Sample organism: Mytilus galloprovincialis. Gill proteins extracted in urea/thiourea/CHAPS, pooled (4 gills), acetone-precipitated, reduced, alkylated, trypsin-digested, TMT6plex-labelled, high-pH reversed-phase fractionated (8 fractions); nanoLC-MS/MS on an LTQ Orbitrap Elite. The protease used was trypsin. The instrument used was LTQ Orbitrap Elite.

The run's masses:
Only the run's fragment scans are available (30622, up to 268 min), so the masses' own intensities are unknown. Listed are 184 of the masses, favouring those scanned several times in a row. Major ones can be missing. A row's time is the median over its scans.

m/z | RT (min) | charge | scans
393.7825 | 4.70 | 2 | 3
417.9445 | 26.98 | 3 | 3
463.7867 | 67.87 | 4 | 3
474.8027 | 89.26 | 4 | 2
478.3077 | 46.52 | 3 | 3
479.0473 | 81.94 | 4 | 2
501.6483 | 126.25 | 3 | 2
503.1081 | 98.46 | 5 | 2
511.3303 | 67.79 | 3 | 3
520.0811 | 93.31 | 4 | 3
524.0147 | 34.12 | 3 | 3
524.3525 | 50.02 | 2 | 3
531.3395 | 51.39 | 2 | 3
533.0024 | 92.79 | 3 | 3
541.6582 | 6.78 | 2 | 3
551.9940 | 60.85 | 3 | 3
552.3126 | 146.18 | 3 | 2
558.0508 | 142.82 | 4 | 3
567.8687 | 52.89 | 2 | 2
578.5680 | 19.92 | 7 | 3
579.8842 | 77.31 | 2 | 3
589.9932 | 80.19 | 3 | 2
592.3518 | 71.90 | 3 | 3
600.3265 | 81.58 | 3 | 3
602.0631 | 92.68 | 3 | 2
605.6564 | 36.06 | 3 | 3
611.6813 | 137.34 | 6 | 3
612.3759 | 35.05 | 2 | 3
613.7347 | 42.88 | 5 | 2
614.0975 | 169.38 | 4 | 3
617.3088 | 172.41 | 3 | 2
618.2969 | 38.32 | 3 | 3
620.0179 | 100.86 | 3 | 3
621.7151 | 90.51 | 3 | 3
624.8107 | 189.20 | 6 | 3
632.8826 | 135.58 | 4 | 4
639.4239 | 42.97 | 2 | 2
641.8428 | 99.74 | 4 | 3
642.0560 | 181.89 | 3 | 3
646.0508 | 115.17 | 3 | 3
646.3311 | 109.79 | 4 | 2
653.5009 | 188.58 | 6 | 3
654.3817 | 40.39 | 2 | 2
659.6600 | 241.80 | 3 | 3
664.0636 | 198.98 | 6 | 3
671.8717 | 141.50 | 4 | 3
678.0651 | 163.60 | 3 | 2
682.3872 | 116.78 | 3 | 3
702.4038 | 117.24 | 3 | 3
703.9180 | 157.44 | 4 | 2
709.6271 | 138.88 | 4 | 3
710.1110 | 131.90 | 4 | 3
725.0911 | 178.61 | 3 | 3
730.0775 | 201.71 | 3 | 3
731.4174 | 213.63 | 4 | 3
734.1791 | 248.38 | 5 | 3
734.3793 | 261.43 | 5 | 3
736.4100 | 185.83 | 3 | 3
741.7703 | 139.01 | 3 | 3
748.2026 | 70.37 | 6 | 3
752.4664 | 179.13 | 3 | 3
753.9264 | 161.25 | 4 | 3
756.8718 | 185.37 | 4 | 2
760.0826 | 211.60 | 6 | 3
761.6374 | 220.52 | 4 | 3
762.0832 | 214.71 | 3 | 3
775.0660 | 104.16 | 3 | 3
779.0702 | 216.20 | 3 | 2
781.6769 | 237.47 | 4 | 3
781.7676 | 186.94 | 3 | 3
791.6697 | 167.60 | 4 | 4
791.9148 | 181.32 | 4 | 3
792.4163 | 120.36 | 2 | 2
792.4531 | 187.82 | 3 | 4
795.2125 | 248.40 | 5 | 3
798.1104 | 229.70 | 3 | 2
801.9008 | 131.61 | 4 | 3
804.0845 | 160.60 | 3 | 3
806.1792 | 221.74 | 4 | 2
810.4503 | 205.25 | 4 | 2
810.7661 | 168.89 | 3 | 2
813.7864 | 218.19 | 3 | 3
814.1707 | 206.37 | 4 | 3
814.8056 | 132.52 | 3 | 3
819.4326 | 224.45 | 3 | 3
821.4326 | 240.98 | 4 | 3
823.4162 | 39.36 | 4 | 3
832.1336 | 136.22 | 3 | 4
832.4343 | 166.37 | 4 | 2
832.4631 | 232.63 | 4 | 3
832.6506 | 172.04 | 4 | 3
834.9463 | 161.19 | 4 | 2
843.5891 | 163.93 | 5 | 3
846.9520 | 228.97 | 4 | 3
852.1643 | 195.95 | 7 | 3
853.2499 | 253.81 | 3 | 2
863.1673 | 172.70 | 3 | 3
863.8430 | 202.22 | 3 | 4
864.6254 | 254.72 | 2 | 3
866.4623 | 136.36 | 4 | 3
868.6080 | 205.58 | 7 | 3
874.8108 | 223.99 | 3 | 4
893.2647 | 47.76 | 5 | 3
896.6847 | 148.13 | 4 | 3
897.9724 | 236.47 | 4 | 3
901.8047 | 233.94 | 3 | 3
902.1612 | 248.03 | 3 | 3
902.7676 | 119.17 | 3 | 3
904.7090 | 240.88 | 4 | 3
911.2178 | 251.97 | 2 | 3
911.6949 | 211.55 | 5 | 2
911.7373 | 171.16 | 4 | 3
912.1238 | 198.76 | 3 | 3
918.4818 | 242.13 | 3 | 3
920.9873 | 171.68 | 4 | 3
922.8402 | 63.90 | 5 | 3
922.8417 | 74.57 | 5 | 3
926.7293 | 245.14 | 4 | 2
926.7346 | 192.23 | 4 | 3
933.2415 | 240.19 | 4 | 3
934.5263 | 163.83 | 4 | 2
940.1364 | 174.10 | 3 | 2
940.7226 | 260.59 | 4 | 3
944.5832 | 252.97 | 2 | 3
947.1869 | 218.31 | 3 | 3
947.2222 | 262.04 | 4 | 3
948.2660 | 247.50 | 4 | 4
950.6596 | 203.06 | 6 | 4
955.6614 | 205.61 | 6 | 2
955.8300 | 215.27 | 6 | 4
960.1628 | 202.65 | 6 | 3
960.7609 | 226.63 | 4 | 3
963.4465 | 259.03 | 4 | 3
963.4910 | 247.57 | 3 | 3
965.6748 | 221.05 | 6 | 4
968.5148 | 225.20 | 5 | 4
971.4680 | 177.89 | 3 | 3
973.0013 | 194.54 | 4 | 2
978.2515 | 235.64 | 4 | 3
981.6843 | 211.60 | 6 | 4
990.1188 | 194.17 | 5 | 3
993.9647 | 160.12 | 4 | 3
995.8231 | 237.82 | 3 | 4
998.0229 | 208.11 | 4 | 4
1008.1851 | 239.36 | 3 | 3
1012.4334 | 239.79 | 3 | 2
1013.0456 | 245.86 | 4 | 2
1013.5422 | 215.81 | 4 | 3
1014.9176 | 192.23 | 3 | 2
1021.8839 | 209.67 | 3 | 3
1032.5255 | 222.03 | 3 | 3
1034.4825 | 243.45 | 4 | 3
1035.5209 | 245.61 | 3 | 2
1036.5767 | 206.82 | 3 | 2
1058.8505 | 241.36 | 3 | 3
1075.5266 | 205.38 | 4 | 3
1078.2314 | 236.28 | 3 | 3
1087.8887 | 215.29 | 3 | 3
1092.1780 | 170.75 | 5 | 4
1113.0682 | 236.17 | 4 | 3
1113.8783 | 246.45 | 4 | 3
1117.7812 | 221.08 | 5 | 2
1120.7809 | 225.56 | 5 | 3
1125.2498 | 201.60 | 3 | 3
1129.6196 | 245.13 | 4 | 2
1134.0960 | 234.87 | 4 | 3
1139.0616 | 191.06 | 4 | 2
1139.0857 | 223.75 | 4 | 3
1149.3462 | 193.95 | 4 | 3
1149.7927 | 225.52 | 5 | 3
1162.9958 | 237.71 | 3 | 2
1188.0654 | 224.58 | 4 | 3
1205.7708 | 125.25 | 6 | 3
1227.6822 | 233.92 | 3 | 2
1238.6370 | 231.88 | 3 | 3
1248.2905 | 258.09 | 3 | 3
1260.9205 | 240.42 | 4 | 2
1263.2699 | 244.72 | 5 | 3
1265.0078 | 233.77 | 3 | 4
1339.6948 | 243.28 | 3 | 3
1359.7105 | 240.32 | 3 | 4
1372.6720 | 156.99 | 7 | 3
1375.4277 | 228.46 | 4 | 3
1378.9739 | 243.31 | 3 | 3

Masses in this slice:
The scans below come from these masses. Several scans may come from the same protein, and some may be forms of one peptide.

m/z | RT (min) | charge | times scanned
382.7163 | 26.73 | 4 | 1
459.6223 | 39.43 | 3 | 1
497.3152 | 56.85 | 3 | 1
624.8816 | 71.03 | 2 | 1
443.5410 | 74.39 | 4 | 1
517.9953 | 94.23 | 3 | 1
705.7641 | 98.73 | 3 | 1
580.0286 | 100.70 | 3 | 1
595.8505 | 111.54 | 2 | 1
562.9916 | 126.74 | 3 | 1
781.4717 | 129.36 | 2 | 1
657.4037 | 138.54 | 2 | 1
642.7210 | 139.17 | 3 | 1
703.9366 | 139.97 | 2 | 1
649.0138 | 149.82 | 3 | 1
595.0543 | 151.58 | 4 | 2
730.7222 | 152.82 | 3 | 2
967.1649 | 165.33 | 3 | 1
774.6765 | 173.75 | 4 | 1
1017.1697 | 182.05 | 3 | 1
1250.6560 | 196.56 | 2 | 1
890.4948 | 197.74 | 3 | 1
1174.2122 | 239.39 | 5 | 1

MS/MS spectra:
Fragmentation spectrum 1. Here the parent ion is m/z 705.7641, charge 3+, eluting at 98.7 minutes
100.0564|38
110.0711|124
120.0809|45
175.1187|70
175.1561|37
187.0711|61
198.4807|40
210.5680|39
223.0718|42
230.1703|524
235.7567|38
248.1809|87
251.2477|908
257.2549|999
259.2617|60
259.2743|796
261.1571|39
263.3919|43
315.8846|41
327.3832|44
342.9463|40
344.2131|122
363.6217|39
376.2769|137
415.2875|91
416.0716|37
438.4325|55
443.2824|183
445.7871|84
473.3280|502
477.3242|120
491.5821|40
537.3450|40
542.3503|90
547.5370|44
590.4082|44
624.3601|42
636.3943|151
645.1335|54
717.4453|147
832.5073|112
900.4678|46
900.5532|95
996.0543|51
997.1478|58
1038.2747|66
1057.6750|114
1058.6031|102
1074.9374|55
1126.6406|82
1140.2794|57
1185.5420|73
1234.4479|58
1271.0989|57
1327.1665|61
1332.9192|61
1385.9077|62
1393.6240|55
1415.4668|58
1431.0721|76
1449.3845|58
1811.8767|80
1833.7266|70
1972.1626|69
Annotation: 376.2769 = y1, 473.3280 = y2, 636.3943 = y3, 832.5073 = y5, 1058.6031 = y7, 344.2131 = b1, 443.2824 = b2, 542.3503 = b3, 1057.6750 = b6, 717.4453 = y4-H2O, 415.2875 = a2, 230.1703 = intact tag
Suggested sequence: (+229.16)-NVVTGK(+229.16)PEPVYPK(+229.16)
Match confidence: firm, 99%
Other contenders: nothing close

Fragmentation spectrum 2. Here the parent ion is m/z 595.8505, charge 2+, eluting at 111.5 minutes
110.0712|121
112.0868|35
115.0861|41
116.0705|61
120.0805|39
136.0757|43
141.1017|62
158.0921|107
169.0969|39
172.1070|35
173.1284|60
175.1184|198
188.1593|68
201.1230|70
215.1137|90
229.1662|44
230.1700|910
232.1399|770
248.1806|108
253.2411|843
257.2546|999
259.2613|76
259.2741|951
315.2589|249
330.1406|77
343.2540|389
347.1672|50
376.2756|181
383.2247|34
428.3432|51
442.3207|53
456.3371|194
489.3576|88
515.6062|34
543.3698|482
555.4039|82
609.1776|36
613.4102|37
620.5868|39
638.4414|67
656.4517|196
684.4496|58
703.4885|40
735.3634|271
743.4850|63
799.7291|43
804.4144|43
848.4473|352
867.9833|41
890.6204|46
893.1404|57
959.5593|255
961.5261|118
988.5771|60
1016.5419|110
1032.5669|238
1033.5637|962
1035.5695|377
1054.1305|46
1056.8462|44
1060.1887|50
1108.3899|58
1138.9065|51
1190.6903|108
Annotation: 175.1184 = y1, 232.1399 = y2, 347.1672 = y3, 735.3634 = y7, 848.4473 = y8, 343.2540 = b1, 456.3371 = b2, 543.3698 = b3, 656.4517 = b4, 743.4850 = b5, 959.5593 = b7, 158.0921 = y1-NH3, 215.1137 = y2-NH3, 330.1406 = y3-NH3, 638.4414 = b4-H2O, 315.2589 = a1, 428.3432 = a2, 1190.6903 = prec, 112.0868 = R-NH3 immonium, 230.1700 = intact tag
Suggested sequence: (+229.16)-LISISTDGR
Match confidence: firm, 99%
Other contenders: nothing close

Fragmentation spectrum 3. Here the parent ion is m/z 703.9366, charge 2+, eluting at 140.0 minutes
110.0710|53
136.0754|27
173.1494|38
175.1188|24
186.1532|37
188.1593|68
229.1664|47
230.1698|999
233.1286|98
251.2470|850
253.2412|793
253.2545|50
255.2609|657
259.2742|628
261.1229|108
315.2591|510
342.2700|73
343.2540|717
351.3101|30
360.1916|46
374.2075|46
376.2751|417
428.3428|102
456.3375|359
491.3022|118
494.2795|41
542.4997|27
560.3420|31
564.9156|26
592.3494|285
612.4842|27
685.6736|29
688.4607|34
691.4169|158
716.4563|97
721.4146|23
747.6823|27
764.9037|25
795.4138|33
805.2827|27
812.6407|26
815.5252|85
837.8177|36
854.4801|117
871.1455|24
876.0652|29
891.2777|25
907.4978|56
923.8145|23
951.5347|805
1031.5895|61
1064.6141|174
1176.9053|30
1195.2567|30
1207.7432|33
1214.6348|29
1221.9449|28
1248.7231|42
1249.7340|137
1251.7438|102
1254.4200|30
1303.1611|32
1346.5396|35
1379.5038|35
Annotation: 376.2751 = y1, 491.3022 = y2, 592.3494 = y3, 691.4169 = y4, 854.4801 = y5, 951.5347 = y6, 1064.6141 = y7, 343.2540 = b1, 456.3375 = b2, 716.4563 = b4, 815.5252 = b5, 1031.5895 = b7, 315.2591 = a1, 428.3428 = a2, 688.4607 = a4, 233.1286 = internal PY-CO, 261.1229 = internal PY, 360.1916 = internal PYV, 374.2075 = internal LPY, 136.0754 = Y immonium, 230.1698 = intact tag
Suggested sequence: (+229.16)-ILPYVTDK(+229.16)
Match confidence: firm, 99%
Other contenders: nothing close

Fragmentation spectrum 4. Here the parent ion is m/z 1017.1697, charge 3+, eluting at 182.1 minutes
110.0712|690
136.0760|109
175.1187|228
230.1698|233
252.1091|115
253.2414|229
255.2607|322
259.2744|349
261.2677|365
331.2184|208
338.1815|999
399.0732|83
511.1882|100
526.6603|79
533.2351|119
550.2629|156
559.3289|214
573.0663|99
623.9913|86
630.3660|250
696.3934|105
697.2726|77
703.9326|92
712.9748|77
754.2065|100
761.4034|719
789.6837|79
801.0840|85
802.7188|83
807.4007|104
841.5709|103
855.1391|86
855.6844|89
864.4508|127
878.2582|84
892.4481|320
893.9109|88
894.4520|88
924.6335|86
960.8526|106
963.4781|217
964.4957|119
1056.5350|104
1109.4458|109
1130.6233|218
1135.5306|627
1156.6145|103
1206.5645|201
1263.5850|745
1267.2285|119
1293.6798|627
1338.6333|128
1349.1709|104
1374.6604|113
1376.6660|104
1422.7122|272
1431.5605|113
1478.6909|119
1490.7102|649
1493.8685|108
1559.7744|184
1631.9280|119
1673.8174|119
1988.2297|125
Annotation: 175.1187 = y1, 338.1815 = y2, 550.2629 = y4, 807.4007 = y7, 1130.6233 = y10, 1293.6798 = y11, 1422.7122 = y12, 1559.7744 = y13, 1673.8174 = y14, 331.2184 = b1, 559.3289 = b3, 630.3660 = b4, 761.4034 = b5, 892.4481 = b6, 963.4781 = b7, 1135.5306 = b9, 1206.5645 = b10, 1263.5850 = b11, 1376.6660 = b12, 1490.7102 = b13, 533.2351 = y4-NH3, 864.4508 = a6, 252.1091 = internal NH, 110.0712 = H immonium, 136.0760 = Y immonium, 230.1698 = intact tag
Suggested sequence: (+229.16)-TVEAMMAGDAGLNHEYLPISGLPDYR
Match confidence: firm, 99%
Other contenders: nothing close

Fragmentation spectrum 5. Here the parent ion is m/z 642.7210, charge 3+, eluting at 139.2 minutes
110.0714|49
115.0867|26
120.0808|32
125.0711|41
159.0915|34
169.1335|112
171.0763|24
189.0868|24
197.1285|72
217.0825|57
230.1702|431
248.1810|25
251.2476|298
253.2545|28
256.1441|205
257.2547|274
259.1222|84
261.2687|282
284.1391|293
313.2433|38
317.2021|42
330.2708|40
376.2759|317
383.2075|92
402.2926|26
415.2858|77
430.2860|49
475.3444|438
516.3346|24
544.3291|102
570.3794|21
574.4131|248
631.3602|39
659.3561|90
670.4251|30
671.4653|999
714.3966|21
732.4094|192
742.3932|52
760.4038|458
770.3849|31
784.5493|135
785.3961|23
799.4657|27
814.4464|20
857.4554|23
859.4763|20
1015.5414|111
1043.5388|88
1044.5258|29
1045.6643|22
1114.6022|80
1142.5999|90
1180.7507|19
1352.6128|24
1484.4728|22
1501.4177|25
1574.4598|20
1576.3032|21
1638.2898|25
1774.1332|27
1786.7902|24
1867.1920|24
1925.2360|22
Annotation: 376.2759 = y1, 475.3444 = y2, 574.4131 = y3, 671.4653 = y4, 784.5493 = y5, 217.0825 = b2, 760.4038 = b5, 857.4554 = b6, 1043.5388 = b7, 1142.5999 = b8, 742.3932 = b5-H2O, 189.0868 = a2, 732.4094 = a5, 1015.5414 = a7, 1114.6022 = a8, 169.1335 = internal PV-CO, 197.1285 = internal PV, 256.1441 = internal PW-CO, 284.1391 = internal PW, 383.2075 = internal PWV, 415.2858 = internal GK(+229.16), 544.3291 = internal EGK(+229.16), 659.3561 = internal DEGK(+229.16), 159.0915 = W immonium, 230.1702 = intact tag
Suggested sequence: TDEGK(+229.16)PWVLPVVK(+229.16)
Match confidence: firm, 99%
Other contenders: nothing close

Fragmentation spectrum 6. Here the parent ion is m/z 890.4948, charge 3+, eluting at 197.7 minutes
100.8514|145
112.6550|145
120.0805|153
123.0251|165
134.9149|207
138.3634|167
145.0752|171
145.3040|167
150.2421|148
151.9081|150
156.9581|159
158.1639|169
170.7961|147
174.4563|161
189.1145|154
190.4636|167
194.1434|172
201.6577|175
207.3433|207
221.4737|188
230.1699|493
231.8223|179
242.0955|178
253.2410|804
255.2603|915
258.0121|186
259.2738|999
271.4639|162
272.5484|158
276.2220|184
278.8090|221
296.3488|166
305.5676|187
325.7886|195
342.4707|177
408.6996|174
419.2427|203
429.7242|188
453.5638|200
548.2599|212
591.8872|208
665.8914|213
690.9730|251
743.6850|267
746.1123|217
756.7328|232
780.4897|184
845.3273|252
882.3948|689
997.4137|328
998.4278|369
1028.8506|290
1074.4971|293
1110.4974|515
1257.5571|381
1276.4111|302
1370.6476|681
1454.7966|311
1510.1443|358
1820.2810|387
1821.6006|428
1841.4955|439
Annotation: 882.3948 = y7, 997.4137 = y8, 1110.4974 = y9, 1257.5571 = y10, 1370.6476 = y11, 780.4897 = b9 2+, 120.0805 = F immonium, 230.1699 = intact tag
Suggested sequence: (+229.16)-QQK(+229.16)PFVILFLDEYQESAR
Match confidence: good, 90%
Other contenders: nothing close

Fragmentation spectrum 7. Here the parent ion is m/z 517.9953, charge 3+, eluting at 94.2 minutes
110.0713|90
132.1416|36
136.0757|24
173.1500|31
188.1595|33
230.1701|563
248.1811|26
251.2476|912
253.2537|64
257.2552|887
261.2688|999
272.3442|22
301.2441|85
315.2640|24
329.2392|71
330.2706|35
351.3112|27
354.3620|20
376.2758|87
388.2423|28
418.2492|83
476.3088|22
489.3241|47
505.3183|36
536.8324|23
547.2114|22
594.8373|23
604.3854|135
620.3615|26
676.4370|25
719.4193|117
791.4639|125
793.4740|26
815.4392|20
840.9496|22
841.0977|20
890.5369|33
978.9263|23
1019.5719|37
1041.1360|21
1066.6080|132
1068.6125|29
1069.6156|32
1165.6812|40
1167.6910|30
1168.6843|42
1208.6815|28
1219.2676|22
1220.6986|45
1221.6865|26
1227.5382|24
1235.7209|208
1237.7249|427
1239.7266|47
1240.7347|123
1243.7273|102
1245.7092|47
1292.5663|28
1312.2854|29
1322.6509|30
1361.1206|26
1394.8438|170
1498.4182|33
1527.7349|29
Annotation: 376.2758 = y1, 505.3183 = y2, 604.3854 = y3, 719.4193 = y4, 329.2392 = b1, 476.3088 = b2, 301.2441 = a1, 230.1701 = intact tag
Suggested sequence: (+229.16)-VFK(+229.16)DVEK(+229.16)
Match confidence: good, 90%
Other contenders: nothing close

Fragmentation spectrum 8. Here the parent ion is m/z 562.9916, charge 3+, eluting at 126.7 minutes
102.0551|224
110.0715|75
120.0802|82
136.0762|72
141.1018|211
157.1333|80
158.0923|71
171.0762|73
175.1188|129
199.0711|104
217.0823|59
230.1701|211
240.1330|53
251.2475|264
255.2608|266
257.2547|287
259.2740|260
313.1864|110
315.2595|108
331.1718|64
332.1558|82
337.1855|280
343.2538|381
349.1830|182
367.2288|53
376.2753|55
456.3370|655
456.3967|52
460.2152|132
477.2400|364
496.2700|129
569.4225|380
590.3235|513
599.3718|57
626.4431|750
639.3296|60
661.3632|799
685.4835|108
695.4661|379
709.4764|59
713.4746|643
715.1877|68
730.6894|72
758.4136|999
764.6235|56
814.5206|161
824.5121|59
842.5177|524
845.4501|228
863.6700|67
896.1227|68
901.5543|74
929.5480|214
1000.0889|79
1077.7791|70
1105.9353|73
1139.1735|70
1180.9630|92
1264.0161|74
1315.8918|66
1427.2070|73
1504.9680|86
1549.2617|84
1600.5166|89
Annotation: 175.1188 = y1, 349.1830 = y3, 477.2400 = y4, 590.3235 = y5, 661.3632 = y6, 758.4136 = y7, 845.4501 = y8, 343.2538 = b1, 456.3370 = b2, 569.4225 = b3, 626.4431 = b4, 713.4746 = b5, 842.5177 = b6, 929.5480 = b7, 158.0923 = y1-NH3, 331.1718 = y3-H2O, 332.1558 = y3-NH3, 460.2152 = y4-NH3, 695.4661 = b5-H2O, 824.5121 = b6-H2O, 315.2595 = a1, 685.4835 = a5, 814.5206 = a6, 901.5543 = a7, 199.0711 = internal SE-H2O, 217.0823 = internal SE, 313.1864 = internal AIQ, 102.0551 = E immonium, 230.1701 = intact tag
Suggested sequence: (+229.16)-LLLGSESPAIQSSR
Match confidence: firm, 99%
Other contenders: nothing close

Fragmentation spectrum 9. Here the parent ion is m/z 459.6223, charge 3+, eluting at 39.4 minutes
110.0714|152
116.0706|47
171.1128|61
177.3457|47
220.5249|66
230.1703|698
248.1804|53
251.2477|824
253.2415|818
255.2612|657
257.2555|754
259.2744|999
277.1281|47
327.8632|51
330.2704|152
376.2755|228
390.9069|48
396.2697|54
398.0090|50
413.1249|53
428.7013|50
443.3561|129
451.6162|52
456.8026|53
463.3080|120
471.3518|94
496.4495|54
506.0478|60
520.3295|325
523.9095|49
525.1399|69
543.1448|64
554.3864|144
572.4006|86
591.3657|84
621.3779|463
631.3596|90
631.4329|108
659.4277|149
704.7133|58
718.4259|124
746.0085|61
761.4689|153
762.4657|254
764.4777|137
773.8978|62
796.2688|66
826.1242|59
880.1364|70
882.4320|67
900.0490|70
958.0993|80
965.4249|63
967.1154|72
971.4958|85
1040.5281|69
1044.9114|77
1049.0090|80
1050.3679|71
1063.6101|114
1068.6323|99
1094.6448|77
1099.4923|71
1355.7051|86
Annotation: 376.2755 = y1, 463.3080 = y2, 520.3295 = y3, 621.3779 = y4, 718.4259 = y5, 471.3518 = b2, 572.4006 = b3, 659.4277 = b4, 554.3864 = b3-H2O, 330.2704 = a1, 443.3561 = a2, 631.4329 = a4, 230.1703 = intact tag
Suggested sequence: K(+229.16)LTSPTGSK(+229.16)
Match confidence: fair, 75%
Other contenders: (+229.16)-KLTSPTGSK(+229.16) (speculative, 20%)
Same sequence; the site is what is uncertain.

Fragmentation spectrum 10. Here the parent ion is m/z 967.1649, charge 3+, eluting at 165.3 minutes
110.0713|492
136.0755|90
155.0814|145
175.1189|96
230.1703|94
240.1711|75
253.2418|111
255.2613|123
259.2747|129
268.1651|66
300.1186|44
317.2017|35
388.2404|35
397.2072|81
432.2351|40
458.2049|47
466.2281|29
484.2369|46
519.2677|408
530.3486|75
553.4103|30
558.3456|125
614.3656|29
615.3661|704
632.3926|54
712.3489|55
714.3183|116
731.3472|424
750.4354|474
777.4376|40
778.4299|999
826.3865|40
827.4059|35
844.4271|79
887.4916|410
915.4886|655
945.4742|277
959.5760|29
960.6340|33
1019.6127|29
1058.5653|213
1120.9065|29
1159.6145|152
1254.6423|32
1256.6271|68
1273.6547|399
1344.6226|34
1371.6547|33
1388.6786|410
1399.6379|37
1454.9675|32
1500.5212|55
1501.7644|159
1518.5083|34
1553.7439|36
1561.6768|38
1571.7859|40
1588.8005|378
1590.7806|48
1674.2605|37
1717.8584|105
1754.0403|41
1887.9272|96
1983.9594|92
Annotation: 175.1189 = y1, 432.2351 = y3, 519.2677 = y4, 731.3472 = y6, 844.4271 = y7, 945.4742 = y8, 1058.5653 = y9, 1159.6145 = y10, 1273.6547 = y11, 1388.6786 = y12, 1501.7644 = y13, 1588.8005 = y14, 1256.6271 = y23 2+, 317.2017 = b1, 388.2404 = b2, 558.3456 = b4, 615.3661 = b5, 778.4299 = b6, 915.4886 = b7, 714.3183 = y6-NH3, 827.4059 = y7-NH3, 1371.6547 = y12-NH3, 530.3486 = a4, 750.4354 = a6, 887.4916 = a7, 155.0814 = internal PG, 268.1651 = internal PGI, 300.1186 = internal PDS, 397.2072 = internal PGIE, 484.2369 = internal PGIES, 110.0713 = H immonium, 136.0755 = Y immonium, 230.1703 = intact tag
Suggested sequence: (+229.16)-SAGIGYHPGIESIDNTITIPDSWAR
Match confidence: firm, 99%
Other contenders: nothing close

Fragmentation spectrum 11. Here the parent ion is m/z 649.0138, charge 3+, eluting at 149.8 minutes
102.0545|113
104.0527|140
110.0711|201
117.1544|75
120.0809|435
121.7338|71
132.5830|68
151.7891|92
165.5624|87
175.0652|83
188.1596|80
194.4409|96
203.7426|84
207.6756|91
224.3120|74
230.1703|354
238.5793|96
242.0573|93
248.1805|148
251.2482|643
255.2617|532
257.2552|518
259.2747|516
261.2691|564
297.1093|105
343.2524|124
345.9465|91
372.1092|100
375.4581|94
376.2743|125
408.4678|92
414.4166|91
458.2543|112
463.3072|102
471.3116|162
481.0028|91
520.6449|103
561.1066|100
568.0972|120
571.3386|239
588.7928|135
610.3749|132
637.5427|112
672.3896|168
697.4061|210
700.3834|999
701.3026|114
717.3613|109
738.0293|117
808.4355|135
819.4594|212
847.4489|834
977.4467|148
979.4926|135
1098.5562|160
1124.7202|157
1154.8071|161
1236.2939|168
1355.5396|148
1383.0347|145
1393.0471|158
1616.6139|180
Annotation: 376.2743 = y1, 463.3072 = y2, 610.3749 = y3, 697.4061 = y4, 458.2543 = b2, 571.3386 = b3, 700.3834 = b4, 847.4489 = b5, 808.4355 = y5-NH3, 672.3896 = a4, 819.4594 = a5, 102.0545 = E immonium, 104.0527 = M immonium, 120.0809 = F immonium, 230.1703 = intact tag
Suggested sequence: (+229.16)-NNIEFMAAQSFSK(+229.16)
Match confidence: firm, 99%
Other contenders: nothing close

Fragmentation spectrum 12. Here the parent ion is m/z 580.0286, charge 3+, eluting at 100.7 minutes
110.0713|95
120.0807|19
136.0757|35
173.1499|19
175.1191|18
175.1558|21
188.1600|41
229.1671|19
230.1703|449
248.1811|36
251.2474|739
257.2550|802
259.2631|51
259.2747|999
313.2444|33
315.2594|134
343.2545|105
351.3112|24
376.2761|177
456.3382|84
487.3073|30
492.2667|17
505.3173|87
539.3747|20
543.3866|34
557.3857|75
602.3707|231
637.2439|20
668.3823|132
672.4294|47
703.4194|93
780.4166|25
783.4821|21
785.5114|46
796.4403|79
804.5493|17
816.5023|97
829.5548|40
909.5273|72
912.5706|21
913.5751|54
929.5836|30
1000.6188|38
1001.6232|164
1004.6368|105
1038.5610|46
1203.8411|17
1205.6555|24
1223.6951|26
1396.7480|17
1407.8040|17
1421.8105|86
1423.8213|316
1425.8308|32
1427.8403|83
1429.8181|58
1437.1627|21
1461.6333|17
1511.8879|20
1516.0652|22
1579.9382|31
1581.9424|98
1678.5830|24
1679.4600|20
Annotation: 376.2761 = y1, 505.3173 = y2, 668.3823 = y3, 796.4403 = y4, 909.5273 = y5, 1038.5610 = y6, 343.2545 = b1, 829.5548 = b3, 487.3073 = y2-H2O, 315.2594 = a1, 136.0757 = Y immonium, 230.1703 = intact tag
Suggested sequence: (+229.16)-LK(+229.16)ELQYEK(+229.16)
Match confidence: good, 90%
Other contenders: nothing close

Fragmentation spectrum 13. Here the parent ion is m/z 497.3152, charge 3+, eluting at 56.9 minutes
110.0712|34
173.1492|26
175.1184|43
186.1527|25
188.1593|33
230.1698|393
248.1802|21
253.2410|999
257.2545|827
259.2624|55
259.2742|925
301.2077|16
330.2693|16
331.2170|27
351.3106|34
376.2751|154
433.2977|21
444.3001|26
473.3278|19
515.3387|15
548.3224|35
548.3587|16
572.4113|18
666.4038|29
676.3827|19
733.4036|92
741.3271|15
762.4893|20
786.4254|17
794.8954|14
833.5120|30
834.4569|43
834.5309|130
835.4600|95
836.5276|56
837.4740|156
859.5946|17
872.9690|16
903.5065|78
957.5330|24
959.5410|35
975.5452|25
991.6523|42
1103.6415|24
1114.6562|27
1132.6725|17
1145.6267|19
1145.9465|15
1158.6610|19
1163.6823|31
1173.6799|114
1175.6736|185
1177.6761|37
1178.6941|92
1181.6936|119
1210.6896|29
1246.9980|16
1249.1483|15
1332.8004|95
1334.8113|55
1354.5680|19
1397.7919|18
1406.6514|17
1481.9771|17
Annotation: 376.2751 = y1, 548.3224 = y3, 676.3827 = y5, 733.4036 = y6, 903.5065 = y8, 1114.6562 = b8, 230.1698 = intact tag
Suggested sequence: (+229.16)-K(+229.16)GLGGAGDK(+229.16)
Match confidence: good, 90%
Other contenders: nothing close

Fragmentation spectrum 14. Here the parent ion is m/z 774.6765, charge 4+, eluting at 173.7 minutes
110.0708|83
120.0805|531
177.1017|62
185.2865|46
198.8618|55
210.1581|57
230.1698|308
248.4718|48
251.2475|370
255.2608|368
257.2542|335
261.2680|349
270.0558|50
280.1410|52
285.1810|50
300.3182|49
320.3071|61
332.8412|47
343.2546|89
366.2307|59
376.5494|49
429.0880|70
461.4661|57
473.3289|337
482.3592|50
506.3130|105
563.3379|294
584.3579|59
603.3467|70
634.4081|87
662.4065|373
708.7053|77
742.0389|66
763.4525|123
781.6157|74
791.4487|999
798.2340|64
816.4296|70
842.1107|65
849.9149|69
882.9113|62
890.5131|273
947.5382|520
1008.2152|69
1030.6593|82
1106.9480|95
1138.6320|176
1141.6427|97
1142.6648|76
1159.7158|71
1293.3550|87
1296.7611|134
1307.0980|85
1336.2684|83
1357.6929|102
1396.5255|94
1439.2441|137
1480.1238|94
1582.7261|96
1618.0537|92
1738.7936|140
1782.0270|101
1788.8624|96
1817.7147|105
Annotation: 473.3289 = y2, 1030.6593 = y5, 1159.7158 = y6, 1296.7611 = y7, 343.2546 = b1, 506.3130 = b2, 563.3379 = b3, 662.4065 = b4, 791.4487 = b5, 890.5131 = b6, 947.5382 = b7, 584.3579 = y3-H2O, 1142.6648 = y6-NH3, 634.4081 = a4, 763.4525 = a5, 110.0708 = H immonium, 120.0805 = F immonium, 230.1698 = intact tag
Suggested sequence: (+229.16)-LYGVEVGFFDC(+57.02)GILHEAK(+229.16)EPK(+229.16)
Match confidence: firm, 99%
Other contenders: nothing close

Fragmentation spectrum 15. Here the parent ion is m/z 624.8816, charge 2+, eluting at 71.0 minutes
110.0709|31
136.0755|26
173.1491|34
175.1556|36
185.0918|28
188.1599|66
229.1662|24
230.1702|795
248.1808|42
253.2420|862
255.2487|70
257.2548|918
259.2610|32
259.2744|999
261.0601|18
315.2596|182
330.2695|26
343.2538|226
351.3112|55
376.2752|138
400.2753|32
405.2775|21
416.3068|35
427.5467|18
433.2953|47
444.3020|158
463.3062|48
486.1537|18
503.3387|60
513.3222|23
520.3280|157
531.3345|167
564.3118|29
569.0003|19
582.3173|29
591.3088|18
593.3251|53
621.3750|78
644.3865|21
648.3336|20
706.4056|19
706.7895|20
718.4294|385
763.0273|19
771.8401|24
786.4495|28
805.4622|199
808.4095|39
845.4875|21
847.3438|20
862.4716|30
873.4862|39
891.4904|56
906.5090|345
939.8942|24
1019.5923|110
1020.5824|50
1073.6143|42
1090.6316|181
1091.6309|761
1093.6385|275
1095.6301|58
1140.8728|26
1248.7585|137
Annotation: 376.2752 = y1, 463.3062 = y2, 520.3280 = y3, 621.3750 = y4, 718.4294 = y5, 805.4622 = y6, 906.5090 = y7, 343.2538 = b1, 444.3020 = b2, 531.3345 = b3, 786.4495 = b6, 873.4862 = b7, 513.3222 = b3-H2O, 315.2596 = a1, 416.3068 = a2, 503.3387 = a3, 845.4875 = a7, 1248.7585 = prec, 230.1702 = intact tag
Suggested sequence: (+229.16)-LTSPTGSK(+229.16)
Match confidence: firm, 99%
Other contenders: nothing close

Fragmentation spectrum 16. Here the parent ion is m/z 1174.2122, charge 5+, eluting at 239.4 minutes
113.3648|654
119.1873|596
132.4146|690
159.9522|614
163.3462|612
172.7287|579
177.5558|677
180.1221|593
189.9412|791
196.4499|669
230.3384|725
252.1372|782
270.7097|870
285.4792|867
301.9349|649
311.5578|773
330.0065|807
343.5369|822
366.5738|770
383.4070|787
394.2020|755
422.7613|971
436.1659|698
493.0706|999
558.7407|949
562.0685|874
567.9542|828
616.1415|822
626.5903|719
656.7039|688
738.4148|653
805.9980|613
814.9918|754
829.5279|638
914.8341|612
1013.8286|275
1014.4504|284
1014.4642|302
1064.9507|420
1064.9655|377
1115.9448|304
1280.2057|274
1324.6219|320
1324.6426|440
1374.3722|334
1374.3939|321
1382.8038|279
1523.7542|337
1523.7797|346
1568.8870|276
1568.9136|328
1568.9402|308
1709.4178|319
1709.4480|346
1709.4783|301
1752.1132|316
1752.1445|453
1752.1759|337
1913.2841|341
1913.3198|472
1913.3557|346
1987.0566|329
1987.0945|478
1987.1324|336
Annotation: none
Suggested sequence: no reliable match

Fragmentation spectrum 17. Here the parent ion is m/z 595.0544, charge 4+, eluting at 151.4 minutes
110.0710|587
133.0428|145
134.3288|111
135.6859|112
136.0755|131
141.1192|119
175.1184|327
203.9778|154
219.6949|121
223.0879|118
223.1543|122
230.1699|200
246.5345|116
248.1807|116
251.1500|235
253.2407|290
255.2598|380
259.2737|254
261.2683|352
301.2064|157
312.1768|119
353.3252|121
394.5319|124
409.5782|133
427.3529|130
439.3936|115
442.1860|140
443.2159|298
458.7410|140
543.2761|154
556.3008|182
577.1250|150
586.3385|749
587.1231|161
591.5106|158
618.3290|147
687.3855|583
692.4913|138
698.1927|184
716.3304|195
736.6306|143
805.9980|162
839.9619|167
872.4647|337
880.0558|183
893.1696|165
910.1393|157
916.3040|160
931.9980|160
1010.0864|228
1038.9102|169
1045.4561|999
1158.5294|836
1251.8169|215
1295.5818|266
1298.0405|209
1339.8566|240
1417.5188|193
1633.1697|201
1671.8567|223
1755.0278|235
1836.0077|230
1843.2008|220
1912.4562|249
Annotation: 175.1184 = y1, 312.1768 = y2, 443.2159 = y3, 556.3008 = y4, 716.3304 = y5, 1045.4561 = y8, 1158.5294 = y9, 301.2064 = b1, 586.3385 = b4, 687.3855 = b5, 872.4647 = b7, 110.0710 = H immonium, 133.0428 = C(cam) immonium, 230.1699 = intact tag
Suggested sequence: (+229.16)-ALGDTANPLHIAEEC(+57.02)LMHR
Match confidence: firm, 99%
Other contenders: nothing close

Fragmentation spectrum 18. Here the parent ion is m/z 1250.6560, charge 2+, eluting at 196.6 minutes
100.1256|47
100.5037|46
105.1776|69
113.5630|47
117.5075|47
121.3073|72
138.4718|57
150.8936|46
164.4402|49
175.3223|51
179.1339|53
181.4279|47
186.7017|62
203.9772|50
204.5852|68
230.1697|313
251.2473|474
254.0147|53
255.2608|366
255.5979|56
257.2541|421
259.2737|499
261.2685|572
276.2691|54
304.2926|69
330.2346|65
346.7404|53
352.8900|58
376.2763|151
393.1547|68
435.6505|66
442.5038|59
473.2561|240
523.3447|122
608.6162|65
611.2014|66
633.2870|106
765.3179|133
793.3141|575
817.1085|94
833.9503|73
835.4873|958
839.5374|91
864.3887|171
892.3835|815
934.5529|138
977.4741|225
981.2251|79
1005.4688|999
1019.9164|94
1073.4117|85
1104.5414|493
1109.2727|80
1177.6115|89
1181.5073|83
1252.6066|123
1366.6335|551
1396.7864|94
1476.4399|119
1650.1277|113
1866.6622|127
Annotation: 376.2763 = y1, 523.3447 = y2, 835.4873 = y5, 934.5529 = y6, 473.2561 = b3, 633.2870 = b4, 793.3141 = b5, 892.3835 = b6, 1005.4688 = b7, 1104.5414 = b8, 1366.6335 = b10, 330.2346 = a2, 765.3179 = a5, 864.3887 = a6, 977.4741 = a7, 230.1697 = intact tag
Suggested sequence: (+229.16)-GADC(+57.02)C(+57.02)VLVFDVTVPNTFK(+229.16)
Match confidence: firm, 99%
Other contenders: nothing close

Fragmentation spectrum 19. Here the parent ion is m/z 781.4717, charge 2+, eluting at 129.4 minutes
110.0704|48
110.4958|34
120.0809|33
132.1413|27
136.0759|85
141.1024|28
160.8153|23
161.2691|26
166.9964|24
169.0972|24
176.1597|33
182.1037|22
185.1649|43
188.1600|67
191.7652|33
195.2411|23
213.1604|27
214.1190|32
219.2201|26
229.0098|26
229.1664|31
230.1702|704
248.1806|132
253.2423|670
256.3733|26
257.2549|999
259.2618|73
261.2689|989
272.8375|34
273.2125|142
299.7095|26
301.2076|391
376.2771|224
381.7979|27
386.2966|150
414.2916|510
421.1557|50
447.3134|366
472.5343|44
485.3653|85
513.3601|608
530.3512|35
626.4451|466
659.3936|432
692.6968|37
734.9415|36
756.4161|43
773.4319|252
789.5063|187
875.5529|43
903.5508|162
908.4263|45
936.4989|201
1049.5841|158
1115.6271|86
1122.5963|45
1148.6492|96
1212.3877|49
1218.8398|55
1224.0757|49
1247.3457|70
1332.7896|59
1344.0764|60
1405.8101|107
Annotation: 376.2771 = y1, 447.3134 = y2, 659.3936 = y4, 773.4319 = y5, 936.4989 = y6, 1049.5841 = y7, 1148.6492 = y8, 301.2076 = b1, 414.2916 = b2, 513.3601 = b3, 626.4451 = b4, 789.5063 = b5, 903.5508 = b6, 1115.6271 = b8, 756.4161 = y5-NH3, 273.2125 = a1, 386.2966 = a2, 485.3653 = a3, 875.5529 = a6, 185.1649 = internal IV-CO, 213.1604 = internal IV, 136.0759 = Y immonium, 230.1702 = intact tag
Suggested sequence: (+229.16)-AIVLYNPDAK(+229.16)
Match confidence: firm, 99%
Other contenders: nothing close

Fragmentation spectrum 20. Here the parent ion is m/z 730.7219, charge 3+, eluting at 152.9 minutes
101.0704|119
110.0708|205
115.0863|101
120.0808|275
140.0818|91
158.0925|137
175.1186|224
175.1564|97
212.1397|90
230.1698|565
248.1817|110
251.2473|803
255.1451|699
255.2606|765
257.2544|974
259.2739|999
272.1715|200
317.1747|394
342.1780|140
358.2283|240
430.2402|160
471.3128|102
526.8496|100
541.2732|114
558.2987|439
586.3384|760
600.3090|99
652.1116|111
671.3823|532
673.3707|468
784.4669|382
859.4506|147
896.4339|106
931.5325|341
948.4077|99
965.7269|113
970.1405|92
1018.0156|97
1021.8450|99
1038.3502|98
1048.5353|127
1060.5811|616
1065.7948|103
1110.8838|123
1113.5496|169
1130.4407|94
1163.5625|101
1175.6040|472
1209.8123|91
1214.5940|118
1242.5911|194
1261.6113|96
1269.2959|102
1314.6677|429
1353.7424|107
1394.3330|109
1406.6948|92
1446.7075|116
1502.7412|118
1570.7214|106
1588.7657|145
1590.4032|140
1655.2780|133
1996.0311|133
Annotation: 175.1186 = y1, 272.1715 = y2, 430.2402 = y4, 558.2987 = y5, 671.3823 = y6, 784.4669 = y7, 931.5325 = y8, 1060.5811 = y9, 1175.6040 = y10, 358.2283 = b1, 471.3128 = b2, 586.3384 = b3, 673.3707 = b4, 859.4506 = b5, 1406.6948 = b9, 158.0925 = y1-NH3, 255.1451 = y2-NH3, 342.1780 = y3-NH3, 541.2732 = y5-NH3, 1314.6677 = y11-NH3, 1113.5496 = b7-NH3, 1242.5911 = b8-NH3, 1502.7412 = b10-NH3, 101.0704 = Q immonium, 120.0808 = F immonium, 230.1698 = intact tag
Suggested sequence: (+229.16)-QLDSWRDEFLIQASPR
Match confidence: firm, 99%
Other contenders: nothing close

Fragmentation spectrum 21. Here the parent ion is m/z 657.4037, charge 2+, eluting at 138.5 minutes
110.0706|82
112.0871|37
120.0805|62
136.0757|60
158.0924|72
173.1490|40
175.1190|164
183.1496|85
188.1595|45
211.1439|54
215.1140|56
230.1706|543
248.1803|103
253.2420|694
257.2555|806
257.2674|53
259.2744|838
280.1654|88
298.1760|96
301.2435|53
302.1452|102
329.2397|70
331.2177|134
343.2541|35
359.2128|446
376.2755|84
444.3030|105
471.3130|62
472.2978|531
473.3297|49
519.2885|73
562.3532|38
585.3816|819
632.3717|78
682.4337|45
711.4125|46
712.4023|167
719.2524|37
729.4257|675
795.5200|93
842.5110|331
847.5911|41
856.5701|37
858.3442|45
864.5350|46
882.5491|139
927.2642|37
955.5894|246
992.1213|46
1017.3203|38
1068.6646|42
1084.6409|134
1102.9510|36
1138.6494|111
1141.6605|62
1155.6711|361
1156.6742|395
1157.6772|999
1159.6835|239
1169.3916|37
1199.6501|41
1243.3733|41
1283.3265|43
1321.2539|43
Annotation: 175.1190 = y1, 519.2885 = y5, 632.3717 = y6, 729.4257 = y7, 842.5110 = y8, 955.5894 = y9, 359.2128 = b1, 472.2978 = b2, 585.3816 = b3, 682.4337 = b4, 795.5200 = b5, 882.5491 = b6, 158.0924 = y1-NH3, 215.1140 = y2-NH3, 302.1452 = y3-NH3, 711.4125 = y7-H2O, 712.4023 = y7-NH3, 864.5350 = b6-H2O, 331.2177 = a1, 444.3030 = a2, 280.1654 = internal PIS-H2O, 298.1760 = internal PIS, 112.0871 = R-NH3 immonium, 230.1706 = intact tag
Suggested sequence: (+229.16)-EIIPISISGR
Match confidence: firm, 99%
Other contenders: nothing close

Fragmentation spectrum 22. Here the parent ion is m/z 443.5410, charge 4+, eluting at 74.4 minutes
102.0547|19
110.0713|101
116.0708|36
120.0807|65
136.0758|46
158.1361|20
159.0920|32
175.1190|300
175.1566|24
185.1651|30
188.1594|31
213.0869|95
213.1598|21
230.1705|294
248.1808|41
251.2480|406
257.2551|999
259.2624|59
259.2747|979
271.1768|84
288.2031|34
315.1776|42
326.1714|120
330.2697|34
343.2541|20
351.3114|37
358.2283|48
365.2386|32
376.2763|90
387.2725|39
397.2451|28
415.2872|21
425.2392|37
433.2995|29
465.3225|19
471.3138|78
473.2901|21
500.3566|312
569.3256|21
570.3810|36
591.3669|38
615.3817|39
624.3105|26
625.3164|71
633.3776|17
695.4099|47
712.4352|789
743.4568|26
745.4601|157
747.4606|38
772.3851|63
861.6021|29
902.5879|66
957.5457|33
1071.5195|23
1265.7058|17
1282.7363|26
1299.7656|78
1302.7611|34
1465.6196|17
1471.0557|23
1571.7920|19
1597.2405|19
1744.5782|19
Annotation: 175.1190 = y1, 288.2031 = y2, 387.2725 = y3, 500.3566 = y4, 615.3817 = y5, 712.4352 = y6, 271.1768 = y2-NH3, 695.4099 = y6-NH3, 326.1714 = internal PDL, 425.2392 = internal PDLV, 230.1705 = intact tag
Suggested sequence: (+229.16)-K(+229.16)K(+229.16)DPDLVIR
Match confidence: firm, 99%
Other contenders: nothing close

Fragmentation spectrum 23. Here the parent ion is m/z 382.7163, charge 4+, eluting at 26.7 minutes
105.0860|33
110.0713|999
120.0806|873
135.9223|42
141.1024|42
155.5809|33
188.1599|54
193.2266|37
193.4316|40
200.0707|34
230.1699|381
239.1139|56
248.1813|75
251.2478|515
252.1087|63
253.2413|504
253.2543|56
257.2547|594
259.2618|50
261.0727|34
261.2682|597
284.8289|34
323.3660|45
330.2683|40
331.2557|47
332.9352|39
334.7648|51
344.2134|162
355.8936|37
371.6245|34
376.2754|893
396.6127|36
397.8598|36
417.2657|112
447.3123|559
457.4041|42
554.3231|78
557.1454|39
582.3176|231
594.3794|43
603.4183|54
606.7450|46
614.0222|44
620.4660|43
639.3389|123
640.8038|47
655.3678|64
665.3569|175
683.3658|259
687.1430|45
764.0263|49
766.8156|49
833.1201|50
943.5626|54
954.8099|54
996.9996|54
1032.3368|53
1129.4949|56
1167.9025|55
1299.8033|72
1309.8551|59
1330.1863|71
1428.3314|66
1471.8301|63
Annotation: 376.2754 = y1, 447.3123 = y2, 594.3794 = y3, 344.2134 = b1, 582.3176 = b3, 683.3658 = b4, 665.3569 = b4-H2O, 417.2657 = a2, 554.3231 = a3, 655.3678 = a4, 239.1139 = internal TH, 252.1087 = internal HN, 110.0713 = H immonium, 120.0806 = F immonium, 230.1699 = intact tag
Suggested sequence: (+229.16)-NTHTHNFAK(+229.16)
Match confidence: firm, 99%
Other contenders: nothing close

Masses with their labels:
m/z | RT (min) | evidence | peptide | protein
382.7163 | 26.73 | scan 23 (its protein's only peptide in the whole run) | (+229.16)-NTHTHNFAK(+229.16) | Peptidase M3A/M3B catalytic domain-containing protein (A0A8B6FN77) (rests on one peptide)
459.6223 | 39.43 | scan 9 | K(+229.16)LTSPTGSK(+229.16) (site uncertain) | Prohibitin (A0A8B6BJW5)
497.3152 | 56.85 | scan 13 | (+229.16)-K(+229.16)GLGGAGDK(+229.16) | Dynein axonemal intermediate chain 4 (A0A8B6H5P5)
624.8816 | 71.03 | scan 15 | (+229.16)-LTSPTGSK(+229.16) | Prohibitin (A0A8B6BJW5)
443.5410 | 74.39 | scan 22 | (+229.16)-K(+229.16)K(+229.16)DPDLVIR | protein-glutamine gamma-glutamyltransferase (A0A8B6FD26)
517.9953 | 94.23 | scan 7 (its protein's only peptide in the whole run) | (+229.16)-VFK(+229.16)DVEK(+229.16) | Dipeptidase (A0A8B6DQE9) (rests on one peptide)
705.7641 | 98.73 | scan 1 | (+229.16)-NVVTGK(+229.16)PEPVYPK(+229.16) | Anoctamin (A0A8B6EG45)
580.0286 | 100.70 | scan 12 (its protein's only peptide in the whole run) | (+229.16)-LK(+229.16)ELQYEK(+229.16) | Mitochondria-eating protein (A0A8B6CLB4) (rests on one peptide)
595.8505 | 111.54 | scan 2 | (+229.16)-LISISTDGR | Dynein axonemal intermediate chain 4 (A0A8B6H5P5)
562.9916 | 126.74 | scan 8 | (+229.16)-LLLGSESPAIQSSR | aspartate transaminase (A0A8B6GLQ5)
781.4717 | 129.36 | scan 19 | (+229.16)-AIVLYNPDAK(+229.16) | Retinoid X receptor alpha (A0A8B6BRQ6)
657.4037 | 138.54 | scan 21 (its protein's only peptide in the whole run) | (+229.16)-EIIPISISGR | Acetyl-CoA C-acetyltransferase (A0A8B6F6X0) (rests on one peptide)
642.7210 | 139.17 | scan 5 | TDEGK(+229.16)PWVLPVVK(+229.16) | aspartate transaminase (A0A8B6GLQ5)
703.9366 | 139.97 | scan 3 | (+229.16)-ILPYVTDK(+229.16) | Tektin (A0A8B6HQ37)
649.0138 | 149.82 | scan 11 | (+229.16)-NNIEFMAAQSFSK(+229.16) | aspartate transaminase (A0A8B6GLQ5)
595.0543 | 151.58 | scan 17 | (+229.16)-ALGDTANPLHIAEEC(+57.02)LMHR | Tektin (A0A8B6HQ37)
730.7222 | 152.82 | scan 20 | (+229.16)-QLDSWRDEFLIQASPR | Ras-related protein Rab-7A (A0A8B6GX49)
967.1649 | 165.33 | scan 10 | (+229.16)-SAGIGYHPGIESIDNTITIPDSWAR | Tektin (A0A8B6HQ37)
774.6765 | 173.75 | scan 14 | (+229.16)-LYGVEVGFFDC(+57.02)GILHEAK(+229.16)EPK(+229.16) | Thioredoxin domain-containing protein (A0A8B6HM16)
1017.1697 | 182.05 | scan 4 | (+229.16)-TVEAMMAGDAGLNHEYLPISGLPDYR | aspartate transaminase (A0A8B6GLQ5)
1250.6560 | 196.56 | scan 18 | (+229.16)-GADC(+57.02)C(+57.02)VLVFDVTVPNTFK(+229.16) | Ras-related protein Rab-7A (A0A8B6GX49)
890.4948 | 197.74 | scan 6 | (+229.16)-QQK(+229.16)PFVILFLDEYQESAR | Thioredoxin domain-containing protein (A0A8B6HM16)
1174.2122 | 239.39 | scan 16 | not assigned | -

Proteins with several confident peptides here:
- Scans 2 and 13: 2 peptides of Dynein axonemal intermediate chain 4 (MGAL_10B011448, A0A8B6H5P5). These scans cover residues 57-65 and 551-559 of its 756 residues.
- Scans 3, 10 and 17: 3 peptides of Tektin (MGAL_10B037938, A0A8B6HQ37). These scans cover residues 48-55, 178-196 and 272-296 of its 489 residues.
- Scans 4, 5, 8 and 11: 4 peptides of aspartate transaminase (MGAL_10B042773, A0A8B6GLQ5). These scans cover residues 41-79, 85-98 and 240-252 of its 408 residues.
- Scans 6 and 14: 2 peptides of Thioredoxin domain-containing protein (MGAL_10B068796, A0A8B6HM16). These scans cover residues 80-100 and 675-692 of its 918 residues.
- Scans 9 and 15: 2 peptides of Prohibitin (MGAL_10B003470, A0A8B6BJW5). These scans cover residues 89-97 of its 245 residues.
- Scans 18 and 20: 2 peptides of Ras-related protein Rab-7A (MGAL_10B050354, A0A8B6GX49). These scans cover residues 80-113 of its 205 residues.